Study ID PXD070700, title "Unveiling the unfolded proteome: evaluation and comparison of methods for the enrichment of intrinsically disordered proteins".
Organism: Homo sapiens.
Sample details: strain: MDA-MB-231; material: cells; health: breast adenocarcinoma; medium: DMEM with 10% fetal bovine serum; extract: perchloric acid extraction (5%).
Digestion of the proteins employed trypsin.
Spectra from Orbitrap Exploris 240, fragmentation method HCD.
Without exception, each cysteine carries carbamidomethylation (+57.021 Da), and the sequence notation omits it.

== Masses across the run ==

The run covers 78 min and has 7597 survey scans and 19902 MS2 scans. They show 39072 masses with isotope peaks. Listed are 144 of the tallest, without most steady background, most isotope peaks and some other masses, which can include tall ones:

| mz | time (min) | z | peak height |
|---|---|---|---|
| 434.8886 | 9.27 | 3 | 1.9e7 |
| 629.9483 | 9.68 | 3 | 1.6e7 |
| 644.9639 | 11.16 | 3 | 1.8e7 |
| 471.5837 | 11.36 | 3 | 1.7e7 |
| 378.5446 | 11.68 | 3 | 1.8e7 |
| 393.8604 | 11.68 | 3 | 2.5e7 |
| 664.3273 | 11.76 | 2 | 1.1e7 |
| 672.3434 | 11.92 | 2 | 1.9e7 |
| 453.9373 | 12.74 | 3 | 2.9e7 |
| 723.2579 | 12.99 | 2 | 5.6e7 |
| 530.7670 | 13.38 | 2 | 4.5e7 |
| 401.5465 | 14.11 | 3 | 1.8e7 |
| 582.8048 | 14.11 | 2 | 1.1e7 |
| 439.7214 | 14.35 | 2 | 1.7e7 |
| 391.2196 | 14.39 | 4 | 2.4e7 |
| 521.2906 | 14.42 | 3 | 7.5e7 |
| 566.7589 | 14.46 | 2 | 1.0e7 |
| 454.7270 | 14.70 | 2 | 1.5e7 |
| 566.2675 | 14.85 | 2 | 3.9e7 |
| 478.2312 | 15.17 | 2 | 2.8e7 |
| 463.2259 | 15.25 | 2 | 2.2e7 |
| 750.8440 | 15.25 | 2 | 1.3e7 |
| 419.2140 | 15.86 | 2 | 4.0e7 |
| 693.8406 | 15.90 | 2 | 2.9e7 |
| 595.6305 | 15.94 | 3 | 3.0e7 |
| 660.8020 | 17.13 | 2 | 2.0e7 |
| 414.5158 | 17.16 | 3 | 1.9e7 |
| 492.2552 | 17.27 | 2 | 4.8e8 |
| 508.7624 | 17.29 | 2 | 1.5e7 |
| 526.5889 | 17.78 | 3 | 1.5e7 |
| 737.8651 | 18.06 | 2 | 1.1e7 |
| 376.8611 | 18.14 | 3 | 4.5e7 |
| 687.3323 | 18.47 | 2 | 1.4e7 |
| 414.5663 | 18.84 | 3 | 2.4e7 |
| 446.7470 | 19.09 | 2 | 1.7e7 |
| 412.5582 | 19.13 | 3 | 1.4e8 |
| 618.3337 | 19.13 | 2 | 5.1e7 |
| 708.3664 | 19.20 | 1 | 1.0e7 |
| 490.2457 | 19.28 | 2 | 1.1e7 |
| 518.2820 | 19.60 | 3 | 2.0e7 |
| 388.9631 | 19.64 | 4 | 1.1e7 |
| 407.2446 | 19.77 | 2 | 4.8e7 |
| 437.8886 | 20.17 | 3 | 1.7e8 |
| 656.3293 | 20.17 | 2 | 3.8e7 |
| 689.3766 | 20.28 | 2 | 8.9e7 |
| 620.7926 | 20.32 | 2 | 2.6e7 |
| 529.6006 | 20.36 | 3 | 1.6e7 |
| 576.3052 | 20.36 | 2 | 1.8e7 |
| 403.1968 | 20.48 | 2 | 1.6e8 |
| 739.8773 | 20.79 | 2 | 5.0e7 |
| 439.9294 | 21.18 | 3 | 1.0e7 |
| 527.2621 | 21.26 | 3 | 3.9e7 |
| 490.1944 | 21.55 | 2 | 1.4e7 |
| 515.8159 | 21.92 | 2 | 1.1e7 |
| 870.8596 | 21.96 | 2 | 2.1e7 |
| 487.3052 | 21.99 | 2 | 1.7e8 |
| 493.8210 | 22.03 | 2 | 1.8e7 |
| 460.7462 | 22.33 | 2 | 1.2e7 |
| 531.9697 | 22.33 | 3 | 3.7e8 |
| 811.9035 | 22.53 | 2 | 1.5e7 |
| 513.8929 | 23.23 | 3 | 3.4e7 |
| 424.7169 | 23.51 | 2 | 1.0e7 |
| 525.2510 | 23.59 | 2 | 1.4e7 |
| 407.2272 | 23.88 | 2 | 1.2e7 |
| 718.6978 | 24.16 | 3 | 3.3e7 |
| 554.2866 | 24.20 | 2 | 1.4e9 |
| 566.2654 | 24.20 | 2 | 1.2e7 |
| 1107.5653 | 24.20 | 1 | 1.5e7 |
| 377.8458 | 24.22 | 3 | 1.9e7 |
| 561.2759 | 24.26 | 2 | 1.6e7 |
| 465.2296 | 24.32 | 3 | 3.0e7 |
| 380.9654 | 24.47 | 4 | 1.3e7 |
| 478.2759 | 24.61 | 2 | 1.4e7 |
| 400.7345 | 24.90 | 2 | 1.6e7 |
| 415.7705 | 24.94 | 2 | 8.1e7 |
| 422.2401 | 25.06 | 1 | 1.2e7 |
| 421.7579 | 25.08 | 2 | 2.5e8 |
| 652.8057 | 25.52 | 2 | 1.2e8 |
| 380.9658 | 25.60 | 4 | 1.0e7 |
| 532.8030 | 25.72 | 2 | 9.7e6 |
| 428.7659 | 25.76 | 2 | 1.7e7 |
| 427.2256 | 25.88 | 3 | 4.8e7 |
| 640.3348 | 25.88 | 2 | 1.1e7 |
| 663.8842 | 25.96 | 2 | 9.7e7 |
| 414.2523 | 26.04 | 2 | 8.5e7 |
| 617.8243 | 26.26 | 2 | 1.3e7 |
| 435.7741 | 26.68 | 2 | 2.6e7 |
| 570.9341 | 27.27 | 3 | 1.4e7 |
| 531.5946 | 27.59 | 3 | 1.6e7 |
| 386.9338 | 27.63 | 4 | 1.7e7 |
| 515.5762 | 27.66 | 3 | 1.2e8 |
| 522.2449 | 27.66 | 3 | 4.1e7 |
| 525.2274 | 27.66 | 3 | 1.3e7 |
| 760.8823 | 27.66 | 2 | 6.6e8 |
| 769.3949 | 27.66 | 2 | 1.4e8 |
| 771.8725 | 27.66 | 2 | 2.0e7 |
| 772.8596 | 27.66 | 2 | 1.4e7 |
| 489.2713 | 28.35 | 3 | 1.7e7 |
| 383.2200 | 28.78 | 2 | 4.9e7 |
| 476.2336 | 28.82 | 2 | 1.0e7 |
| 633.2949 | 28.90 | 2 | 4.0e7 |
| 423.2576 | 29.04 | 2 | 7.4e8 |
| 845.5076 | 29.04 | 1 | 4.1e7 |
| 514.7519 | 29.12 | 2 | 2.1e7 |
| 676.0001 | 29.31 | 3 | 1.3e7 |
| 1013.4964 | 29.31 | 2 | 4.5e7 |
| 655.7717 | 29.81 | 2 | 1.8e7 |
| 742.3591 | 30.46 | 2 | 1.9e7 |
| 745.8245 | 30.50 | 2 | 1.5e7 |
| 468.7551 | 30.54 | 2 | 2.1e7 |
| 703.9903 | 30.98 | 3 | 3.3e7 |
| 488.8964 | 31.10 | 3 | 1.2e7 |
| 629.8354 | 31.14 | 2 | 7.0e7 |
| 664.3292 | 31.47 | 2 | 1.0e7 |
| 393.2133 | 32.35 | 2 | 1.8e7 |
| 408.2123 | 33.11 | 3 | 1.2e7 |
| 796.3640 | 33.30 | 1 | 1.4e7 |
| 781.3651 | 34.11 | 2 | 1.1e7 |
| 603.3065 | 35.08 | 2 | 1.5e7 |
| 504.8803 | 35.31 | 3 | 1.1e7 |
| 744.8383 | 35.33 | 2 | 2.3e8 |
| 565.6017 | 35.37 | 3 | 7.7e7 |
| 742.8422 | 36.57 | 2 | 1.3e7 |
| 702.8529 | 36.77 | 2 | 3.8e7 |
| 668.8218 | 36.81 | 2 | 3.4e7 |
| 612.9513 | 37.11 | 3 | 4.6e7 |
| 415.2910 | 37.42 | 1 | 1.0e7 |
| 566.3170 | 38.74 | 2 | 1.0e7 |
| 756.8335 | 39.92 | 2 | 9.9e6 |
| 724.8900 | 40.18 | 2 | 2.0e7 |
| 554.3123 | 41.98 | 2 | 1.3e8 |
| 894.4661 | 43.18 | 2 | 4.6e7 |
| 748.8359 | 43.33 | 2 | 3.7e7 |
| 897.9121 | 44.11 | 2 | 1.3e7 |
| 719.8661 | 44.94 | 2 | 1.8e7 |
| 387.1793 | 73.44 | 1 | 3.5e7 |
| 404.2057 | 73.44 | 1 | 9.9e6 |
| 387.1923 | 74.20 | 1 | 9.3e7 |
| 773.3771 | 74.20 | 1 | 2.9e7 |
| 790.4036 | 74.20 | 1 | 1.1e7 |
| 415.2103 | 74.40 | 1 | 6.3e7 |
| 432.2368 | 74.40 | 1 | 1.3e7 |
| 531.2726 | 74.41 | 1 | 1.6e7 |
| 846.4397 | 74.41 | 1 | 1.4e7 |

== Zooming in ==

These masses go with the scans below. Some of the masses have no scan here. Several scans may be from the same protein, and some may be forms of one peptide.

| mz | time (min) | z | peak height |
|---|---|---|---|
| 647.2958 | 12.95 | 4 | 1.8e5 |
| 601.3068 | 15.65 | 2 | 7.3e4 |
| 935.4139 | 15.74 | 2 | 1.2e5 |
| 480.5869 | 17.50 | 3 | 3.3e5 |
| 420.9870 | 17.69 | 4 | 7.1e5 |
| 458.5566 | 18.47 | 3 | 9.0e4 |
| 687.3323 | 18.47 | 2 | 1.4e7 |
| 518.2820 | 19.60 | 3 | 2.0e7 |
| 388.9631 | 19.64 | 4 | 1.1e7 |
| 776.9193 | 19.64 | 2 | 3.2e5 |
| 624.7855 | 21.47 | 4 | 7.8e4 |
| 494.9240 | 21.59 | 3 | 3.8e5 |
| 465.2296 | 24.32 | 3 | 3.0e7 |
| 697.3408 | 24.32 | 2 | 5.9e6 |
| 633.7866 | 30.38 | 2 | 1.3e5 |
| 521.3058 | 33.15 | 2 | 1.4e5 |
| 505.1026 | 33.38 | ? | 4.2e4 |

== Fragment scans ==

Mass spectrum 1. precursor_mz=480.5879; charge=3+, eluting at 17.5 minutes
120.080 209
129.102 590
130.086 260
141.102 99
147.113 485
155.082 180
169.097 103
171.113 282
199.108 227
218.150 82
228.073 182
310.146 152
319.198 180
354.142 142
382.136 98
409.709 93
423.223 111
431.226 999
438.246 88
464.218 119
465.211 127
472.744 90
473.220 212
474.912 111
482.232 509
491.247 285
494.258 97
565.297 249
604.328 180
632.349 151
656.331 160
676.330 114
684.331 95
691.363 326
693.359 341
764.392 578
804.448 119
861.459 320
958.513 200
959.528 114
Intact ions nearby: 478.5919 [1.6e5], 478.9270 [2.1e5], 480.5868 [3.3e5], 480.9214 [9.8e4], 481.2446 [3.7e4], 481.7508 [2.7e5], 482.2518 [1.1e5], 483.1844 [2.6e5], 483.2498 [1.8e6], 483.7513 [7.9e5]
Fragment ions: 129.102 = y1-H2O | 482.232 = b4 | 147.113 = y1 | 691.363 = y7 | 491.247 = y5 | 171.113 = internal GL | 130.086 = y1-NH3 | 199.108 = b2-NH3 | 958.513 = y10 | 155.082 = internal PG | 604.328 = y6 | 319.198 = y3 | 656.331 = y13++ | 310.146 = b6-NH3++ | 354.142 = internal SEH | 465.211 = b4-NH3 | 804.448 = y8 | 474.912 = parent-NH3+++ | 409.709 = b8-H2O++ | 218.150 = y2
Sequence: KSEHPGLSIGDTAK
Confidence in the match: 0.99
Protein: High mobility group protein B2 (HMGB2, P26583)

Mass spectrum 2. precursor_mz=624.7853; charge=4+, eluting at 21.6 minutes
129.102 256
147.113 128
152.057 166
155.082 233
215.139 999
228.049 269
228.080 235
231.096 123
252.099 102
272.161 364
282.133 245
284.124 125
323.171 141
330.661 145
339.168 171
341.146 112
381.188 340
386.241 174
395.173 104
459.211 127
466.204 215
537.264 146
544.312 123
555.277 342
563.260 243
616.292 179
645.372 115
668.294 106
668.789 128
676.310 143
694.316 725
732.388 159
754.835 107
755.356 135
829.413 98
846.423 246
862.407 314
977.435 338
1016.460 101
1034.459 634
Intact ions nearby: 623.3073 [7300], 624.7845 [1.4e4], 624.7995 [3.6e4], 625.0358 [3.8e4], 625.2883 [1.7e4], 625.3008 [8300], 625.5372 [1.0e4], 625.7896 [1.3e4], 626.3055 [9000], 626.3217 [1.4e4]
Fragment ions: 282.133 = b6++ | 563.260 = b6 | 466.204 = b5 | 330.661 = b7++ | 459.211 = b9++ | 754.835 = y12++ | 668.294 = y10-NH3++ | 395.173 = b4
Sequence: ADHAAPPQEAGVQCTCQHYTVR
Confidence in the match: 0.90
Protein: LBH domain-containing protein 1 (LBHD1, Q9BQE6)
Probable co-eluting peptide: HTAAPTDPADGPV (2+, m/z 624.80): 215.139 = y2 | 272.161 = y3 | 381.188 = b4 | 555.277 = y6 | 694.316 = b7 | 862.407 = b9 | 977.435 = b10 | 1034.459 = b11

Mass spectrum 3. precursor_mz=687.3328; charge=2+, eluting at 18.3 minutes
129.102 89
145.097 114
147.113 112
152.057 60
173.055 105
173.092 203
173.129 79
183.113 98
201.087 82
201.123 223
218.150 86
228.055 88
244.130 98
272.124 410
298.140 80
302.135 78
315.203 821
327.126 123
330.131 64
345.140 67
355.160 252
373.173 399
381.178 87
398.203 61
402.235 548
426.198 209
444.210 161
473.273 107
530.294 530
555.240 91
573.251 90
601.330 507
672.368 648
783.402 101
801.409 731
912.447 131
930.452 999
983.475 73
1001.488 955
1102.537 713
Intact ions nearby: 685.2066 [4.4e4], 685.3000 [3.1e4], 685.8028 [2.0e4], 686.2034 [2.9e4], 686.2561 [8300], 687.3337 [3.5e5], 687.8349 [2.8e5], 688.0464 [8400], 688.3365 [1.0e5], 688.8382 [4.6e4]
Fragment ions: 930.452 = y10 | 1001.488 = y11 | 315.203 = y3 | 801.409 = y9 | 1102.537 = y12 | 672.368 = y8 | 402.235 = y4 | 530.294 = y6 | 601.330 = y7 | 272.124 = b3 | 373.173 = b4 | 355.160 = b4-H2O | 201.123 = y2-NH3 | 426.198 = b5-H2O | 173.092 = internal TA | 444.210 = b5 | 912.447 = y10-H2O | 145.097 = internal TA-CO | 147.113 = y1 | 473.273 = y5 | 173.055 = b2 | 783.402 = y9-H2O | 244.130 = a3 | 555.240 = b6-H2O | 573.251 = b6 | 129.102 = y1-H2O | 218.150 = y2 | 201.087 = internal AE | 302.135 = internal TAE | 983.475 = y11-H2O | 330.131 = internal AEE
Sequence: GDVTAEEAAGASPAK
Confidence in the match: 0.99
Protein: MARCKS-related protein (MARCKSL1, P49006)

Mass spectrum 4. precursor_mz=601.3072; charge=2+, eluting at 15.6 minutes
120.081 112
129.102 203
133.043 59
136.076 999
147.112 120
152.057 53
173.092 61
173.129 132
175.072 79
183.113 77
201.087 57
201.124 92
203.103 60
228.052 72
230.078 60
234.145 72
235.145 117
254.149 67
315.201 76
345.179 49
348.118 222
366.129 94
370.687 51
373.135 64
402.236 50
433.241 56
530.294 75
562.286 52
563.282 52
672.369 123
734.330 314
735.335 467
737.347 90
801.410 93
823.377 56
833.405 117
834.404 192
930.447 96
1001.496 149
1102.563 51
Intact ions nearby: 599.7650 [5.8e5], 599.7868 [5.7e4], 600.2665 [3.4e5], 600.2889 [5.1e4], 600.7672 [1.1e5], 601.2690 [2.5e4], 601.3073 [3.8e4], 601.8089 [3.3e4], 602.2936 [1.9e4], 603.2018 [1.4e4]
Compared with scan 3, the neutral mass is about 172.05 Da lighter. The peaks in common include that scan's y1, y3, y4, y6, y8, y9, y10 and y11. Shifted by that mass: that scan's b4 to 201.124 (b2 here).
Fragment ions: 129.102 = y1-H2O | 1001.496 = y11 | 173.129 = a2 | 672.369 = y8 | 147.112 = y1 | 930.447 = y10 | 801.410 = y9 | 201.124 = b2 | 183.113 = b2-H2O | 315.201 = y3 | 530.294 = y6 | 254.149 = b3-H2O | 402.236 = y4
Sequence: VTAEEAAGASPAK
Confidence in the match: 0.99
Protein: MARCKS-related protein (MARCKSL1, P49006)

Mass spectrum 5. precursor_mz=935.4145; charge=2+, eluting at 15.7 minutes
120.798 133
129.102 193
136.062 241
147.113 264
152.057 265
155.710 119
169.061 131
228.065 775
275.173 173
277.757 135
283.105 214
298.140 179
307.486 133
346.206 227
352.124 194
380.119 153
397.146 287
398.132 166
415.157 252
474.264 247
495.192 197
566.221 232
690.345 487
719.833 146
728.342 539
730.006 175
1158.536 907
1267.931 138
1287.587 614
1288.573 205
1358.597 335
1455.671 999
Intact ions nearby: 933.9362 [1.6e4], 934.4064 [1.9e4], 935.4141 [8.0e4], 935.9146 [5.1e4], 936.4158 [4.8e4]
Fragment ions: 1455.671 = y14 | 1158.536 = y11 | 1287.587 = y12 | 728.342 = y14++ | 690.345 = y6 | 1358.597 = y13 | 397.146 = b4-H2O | 147.113 = y1 | 415.157 = b4 | 474.264 = y4 | 566.221 = b6-NH3 | 346.206 = y3 | 283.105 = b3-H2O | 495.192 = b5-NH3 | 129.102 = y1-H2O | 298.140 = internal PAE | 275.173 = y2 | 398.132 = b4-NH3 | 719.833 = y14-NH3++ | 169.061 = b2-H2O
Sequence: EGNNPAEN(-17.03)GDAKTDQAQK
Confidence in the match: 0.60
Protein: Non-histone chromosomal protein HMG-17 (HMGN2, P05204), if the peptide is right

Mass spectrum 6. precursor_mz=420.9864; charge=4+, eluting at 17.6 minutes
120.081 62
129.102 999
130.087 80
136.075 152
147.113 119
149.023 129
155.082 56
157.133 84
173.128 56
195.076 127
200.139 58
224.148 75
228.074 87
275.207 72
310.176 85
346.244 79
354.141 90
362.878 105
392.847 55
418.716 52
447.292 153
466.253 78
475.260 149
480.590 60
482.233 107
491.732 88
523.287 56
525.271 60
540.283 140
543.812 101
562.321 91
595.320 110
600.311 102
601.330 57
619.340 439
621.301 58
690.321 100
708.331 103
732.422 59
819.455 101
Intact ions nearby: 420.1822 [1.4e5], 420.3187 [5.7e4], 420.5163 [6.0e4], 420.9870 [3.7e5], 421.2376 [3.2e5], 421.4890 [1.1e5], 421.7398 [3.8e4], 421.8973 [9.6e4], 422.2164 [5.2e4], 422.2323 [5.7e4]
Fragment ions: 129.102 = y1-H2O | 619.340 = y6 | 447.292 = y4 | 475.260 = b9++ | 147.113 = y1 | 595.320 = b5 | 482.233 = internal KSEH | 362.878 = y11+++ | 819.455 = y8 | 543.812 = y11++ | 562.321 = y5 | 354.141 = internal SEH | 310.176 = y6++ | 130.087 = y1-NH3 | 346.244 = y3 | 466.253 = b9-H2O++ | 224.148 = y4++ | 275.207 = y2 | 480.590 = y14+++ | 732.422 = y7 | 200.139 = internal AK | 601.330 = y6-H2O | 523.287 = y15+++ | 155.082 = internal PG
Sequence: IKSEHPGLSIGDTAKK
Confidence in the match: 0.99
Protein: High mobility group protein B2 (HMGB2, P26583)

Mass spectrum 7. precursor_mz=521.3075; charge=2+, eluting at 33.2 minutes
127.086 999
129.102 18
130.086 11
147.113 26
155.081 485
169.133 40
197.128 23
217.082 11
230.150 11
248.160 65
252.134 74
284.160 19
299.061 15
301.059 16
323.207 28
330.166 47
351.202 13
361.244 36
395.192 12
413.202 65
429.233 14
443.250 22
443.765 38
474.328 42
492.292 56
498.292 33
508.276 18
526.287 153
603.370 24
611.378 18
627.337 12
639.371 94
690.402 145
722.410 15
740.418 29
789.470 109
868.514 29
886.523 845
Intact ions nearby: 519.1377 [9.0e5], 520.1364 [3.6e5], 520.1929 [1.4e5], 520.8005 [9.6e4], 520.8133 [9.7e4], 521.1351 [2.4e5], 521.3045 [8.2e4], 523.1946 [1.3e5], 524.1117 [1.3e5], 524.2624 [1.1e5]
Fragment ions: 248.160 = y2 | 474.328 = y4 | 361.244 = y3 | 147.113 = y1 | 129.102 = y1-H2O | 230.150 = y2-H2O | 130.086 = y1-NH3
Sequence: RCLHILTK as its M+1 isotope
Confidence in the match: 0.90
Protein: Coatomer subunit gamma-2 (COPG2, Q9UBF2)

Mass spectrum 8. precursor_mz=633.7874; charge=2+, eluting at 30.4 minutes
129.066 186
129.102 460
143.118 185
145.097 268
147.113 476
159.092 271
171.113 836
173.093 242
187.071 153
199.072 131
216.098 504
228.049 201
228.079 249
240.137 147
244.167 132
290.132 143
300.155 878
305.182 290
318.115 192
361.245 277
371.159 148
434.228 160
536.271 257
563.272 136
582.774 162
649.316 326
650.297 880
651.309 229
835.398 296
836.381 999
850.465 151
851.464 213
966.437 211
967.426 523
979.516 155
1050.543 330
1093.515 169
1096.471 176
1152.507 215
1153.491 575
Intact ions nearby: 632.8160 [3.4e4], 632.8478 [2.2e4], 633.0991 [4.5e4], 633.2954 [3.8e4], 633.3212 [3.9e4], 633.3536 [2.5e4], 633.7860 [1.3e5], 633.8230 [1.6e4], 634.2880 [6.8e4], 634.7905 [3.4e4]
Fragment ions: 836.381 = y7 | 650.297 = y6 | 300.155 = b3 | 171.113 = b2 | 1153.491 = y10 | 967.426 = y8 | 147.113 = y1 | 129.102 = y1-H2O | 305.182 = y3 | 159.092 = W immonium | 318.115 = internal GEM | 143.118 = a2 | 1096.471 = y9 | 434.228 = y4 | 187.071 = internal GE | 563.272 = y5
Sequence: LGEMWSEQ(+0.98)SAK
Confidence in the match: 0.99
Protein: High mobility group protein B2 (HMGB2, P26583)

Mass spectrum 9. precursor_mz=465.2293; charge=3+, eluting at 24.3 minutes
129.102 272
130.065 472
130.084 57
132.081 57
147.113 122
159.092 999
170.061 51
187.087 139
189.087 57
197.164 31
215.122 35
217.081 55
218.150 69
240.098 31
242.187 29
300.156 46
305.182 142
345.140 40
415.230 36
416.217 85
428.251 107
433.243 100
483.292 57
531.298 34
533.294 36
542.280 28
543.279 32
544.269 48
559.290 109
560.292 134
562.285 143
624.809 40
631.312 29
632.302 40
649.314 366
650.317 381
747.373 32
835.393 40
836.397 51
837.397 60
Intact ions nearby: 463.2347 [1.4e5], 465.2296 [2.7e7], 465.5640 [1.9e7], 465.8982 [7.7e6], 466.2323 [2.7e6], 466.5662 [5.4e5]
Fragment ions: 159.092 = W immonium | 649.314 = y6 | 129.102 = y1-H2O | 562.285 = y5 | 305.182 = y3 | 147.113 = y1 | 559.290 = b5 | 428.251 = b4 | 433.243 = y4 | 416.217 = y4-NH3 | 218.150 = y2 | 189.087 = internal SE-CO | 130.084 = y1-NH3 | 217.081 = internal SE | 544.269 = y5-H2O | 300.156 = internal LGE | 835.393 = y7 | 345.140 = internal SEQ | 415.230 = y4-H2O | 531.298 = a5 | 242.187 = b2
Sequence: KLGEMWSEQSAK
Confidence in the match: 0.99
Protein: High mobility group protein B2 (HMGB2, P26583)

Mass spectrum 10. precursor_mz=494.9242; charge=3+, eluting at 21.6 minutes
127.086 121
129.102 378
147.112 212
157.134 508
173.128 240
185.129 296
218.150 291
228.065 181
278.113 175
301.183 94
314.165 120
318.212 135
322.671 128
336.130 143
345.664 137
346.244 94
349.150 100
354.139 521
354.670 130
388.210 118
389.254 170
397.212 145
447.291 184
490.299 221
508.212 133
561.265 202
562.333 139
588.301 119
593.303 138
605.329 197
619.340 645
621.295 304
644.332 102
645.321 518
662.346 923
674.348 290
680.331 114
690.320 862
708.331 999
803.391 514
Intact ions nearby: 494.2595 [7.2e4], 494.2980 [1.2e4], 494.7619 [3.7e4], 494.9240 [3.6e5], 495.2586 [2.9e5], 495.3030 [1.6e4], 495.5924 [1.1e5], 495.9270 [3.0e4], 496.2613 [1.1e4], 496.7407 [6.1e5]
Fragment ions: 708.331 = b7 | 662.346 = y6 | 690.320 = b7-H2O | 354.139 = b3 | 645.321 = y6-NH3 | 803.391 = b8-H2O | 129.102 = y1-H2O | 621.295 = b6 | 490.299 = y4 | 147.112 = y1 | 605.329 = y5 | 389.254 = y3 | 336.130 = b3-H2O | 593.303 = a6 | 345.664 = b7-H2O++ | 318.212 = y2 | 508.212 = b5 | 354.670 = b7++ | 322.671 = y6-H2O++ | 588.301 = y5-NH3 | 680.331 = a7 | 644.332 = y6-H2O | 301.183 = y2-NH3
Sequence: SEHPGLSIGDTAK(+43.01)K
Confidence in the match: 0.90
Protein: High mobility group protein B2 (HMGB2, P26583)

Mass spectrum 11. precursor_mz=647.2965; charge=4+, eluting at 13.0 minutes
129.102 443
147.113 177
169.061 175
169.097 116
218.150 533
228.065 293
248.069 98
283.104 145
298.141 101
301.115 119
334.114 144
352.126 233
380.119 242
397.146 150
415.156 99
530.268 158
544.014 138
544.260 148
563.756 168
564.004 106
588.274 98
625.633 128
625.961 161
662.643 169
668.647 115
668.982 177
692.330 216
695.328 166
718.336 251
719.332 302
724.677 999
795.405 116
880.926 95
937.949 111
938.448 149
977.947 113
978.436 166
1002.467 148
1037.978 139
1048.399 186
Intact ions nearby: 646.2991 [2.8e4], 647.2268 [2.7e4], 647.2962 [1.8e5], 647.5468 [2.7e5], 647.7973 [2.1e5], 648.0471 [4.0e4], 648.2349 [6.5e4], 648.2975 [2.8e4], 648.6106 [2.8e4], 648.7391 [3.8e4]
Fragment ions: 724.677 = y22+++ | 218.150 = y2 | 129.102 = y1-H2O | 718.336 = y8 | 692.330 = y21+++ | 668.982 = y20+++ 13C | 147.113 = y1 | 169.061 = b2-H2O | 695.328 = y14++ | 625.961 = y19+++ 13C | 530.268 = y16+++ | 397.146 = b4-H2O | 938.448 = y19++ 13C | 1002.467 = y20++ | 283.104 = b3-H2O | 1037.978 = y21++ | 625.633 = y19+++ | 301.115 = b3 | 169.097 = internal PA | 668.647 = y20+++ | 937.949 = y19++ | 298.141 = internal PAE | 415.156 = b4 | 880.926 = y18++
Sequence: EGNNPAENGDAKTDQAQKAEGAGDAK
Confidence in the match: 0.90
Protein: Non-histone chromosomal protein HMG-17 (HMGN2, P05204)

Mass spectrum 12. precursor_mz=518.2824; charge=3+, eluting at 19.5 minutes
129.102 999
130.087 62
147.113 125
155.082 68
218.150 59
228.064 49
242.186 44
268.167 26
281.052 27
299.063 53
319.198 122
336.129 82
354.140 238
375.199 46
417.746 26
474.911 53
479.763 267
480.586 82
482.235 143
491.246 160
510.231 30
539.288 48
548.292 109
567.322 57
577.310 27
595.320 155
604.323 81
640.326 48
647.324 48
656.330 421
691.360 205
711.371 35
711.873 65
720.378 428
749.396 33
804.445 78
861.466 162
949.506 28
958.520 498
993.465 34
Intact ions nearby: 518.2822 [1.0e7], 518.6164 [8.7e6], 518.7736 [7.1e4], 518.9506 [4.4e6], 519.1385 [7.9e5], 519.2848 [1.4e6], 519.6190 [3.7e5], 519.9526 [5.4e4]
Against scan 1, this peptide measures about 113.08 Da heavier. Recurring here: scan 1's y2, y3, y5, y6, y7, y8, y10 and y13++. Shifted by that mass: scan 1's b4 to 595.320 (b5 here).
Fragment ions: 129.102 = y1-H2O | 958.520 = y10 | 720.378 = y14++ | 656.330 = y13++ | 479.763 = y10++ | 354.140 = internal SEH | 691.360 = y7 | 861.466 = y9 | 491.246 = y5 | 595.320 = b5 | 482.235 = internal KSEH | 147.113 = y1 | 319.198 = y3 | 548.292 = y11++ | 336.129 = internal SEH-H2O | 480.586 = y14+++ | 604.323 = y6 | 804.445 = y8 | 155.082 = internal PG | 130.087 = y1-NH3 | 218.150 = y2 | 567.322 = a5 | 647.324 = y13-H2O++ | 539.288 = y11-H2O++ | 375.199 = b7++ | 242.186 = b2 | 711.371 = y14-H2O++ | 749.396 = b7 | 949.506 = b9 | 577.310 = b5-H2O | 268.167 = internal PGL
Sequence: IKSEHPGLSIGDTAK
Confidence in the match: 0.99
Protein: High mobility group protein B2 (HMGB2, P26583)

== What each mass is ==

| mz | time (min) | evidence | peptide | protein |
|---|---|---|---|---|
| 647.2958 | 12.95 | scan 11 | EGNNPAENGDAKTDQAQKAEGAGDAK | HMGN2 |
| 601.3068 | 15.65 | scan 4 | VTAEEAAGASPAK | MARCKSL1 |
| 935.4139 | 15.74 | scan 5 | EGNNPAEN(-17.03)GDAKTDQAQK (uncertain) | HMGN2, if the peptide is right |
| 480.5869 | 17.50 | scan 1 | KSEHPGLSIGDTAK | HMGB2 |
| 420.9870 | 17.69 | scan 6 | IKSEHPGLSIGDTAKK | HMGB2 |
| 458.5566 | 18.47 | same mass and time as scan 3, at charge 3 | GDVTAEEAAGASPAK | MARCKSL1 |
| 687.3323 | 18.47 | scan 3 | GDVTAEEAAGASPAK | MARCKSL1 |
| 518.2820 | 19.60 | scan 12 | IKSEHPGLSIGDTAK | HMGB2 |
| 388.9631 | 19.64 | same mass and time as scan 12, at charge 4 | IKSEHPGLSIGDTAK | HMGB2 |
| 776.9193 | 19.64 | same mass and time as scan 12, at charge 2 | IKSEHPGLSIGDTAK | HMGB2 |
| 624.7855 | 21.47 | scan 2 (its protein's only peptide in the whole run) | ADHAAPPQEAGVQCTCQHYTVR | LBHD1 (rests on one peptide) |
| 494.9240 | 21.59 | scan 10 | SEHPGLSIGDTAK(+43.01)K | HMGB2 |
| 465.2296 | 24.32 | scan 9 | KLGEMWSEQSAK | HMGB2 |
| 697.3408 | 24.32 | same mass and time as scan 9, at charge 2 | KLGEMWSEQSAK | HMGB2 |
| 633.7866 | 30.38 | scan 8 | LGEMWSEQ(+0.98)SAK | HMGB2 |
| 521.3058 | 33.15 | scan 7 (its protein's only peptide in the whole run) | RCLHILTK as its M+1 isotope | COPG2 (rests on one peptide) |
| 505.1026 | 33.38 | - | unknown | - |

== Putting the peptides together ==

- Scans 1, 6, 8, 9, 10 and 12: 6 peptides of High mobility group protein B2 (HMGB2, P26583). These scans cover residues 113-139 of its 209 residues.
- Scans 3 and 4: 2 peptides of MARCKS-related protein (MARCKSL1, P49006). These scans cover residues 11-25 of its 195 residues.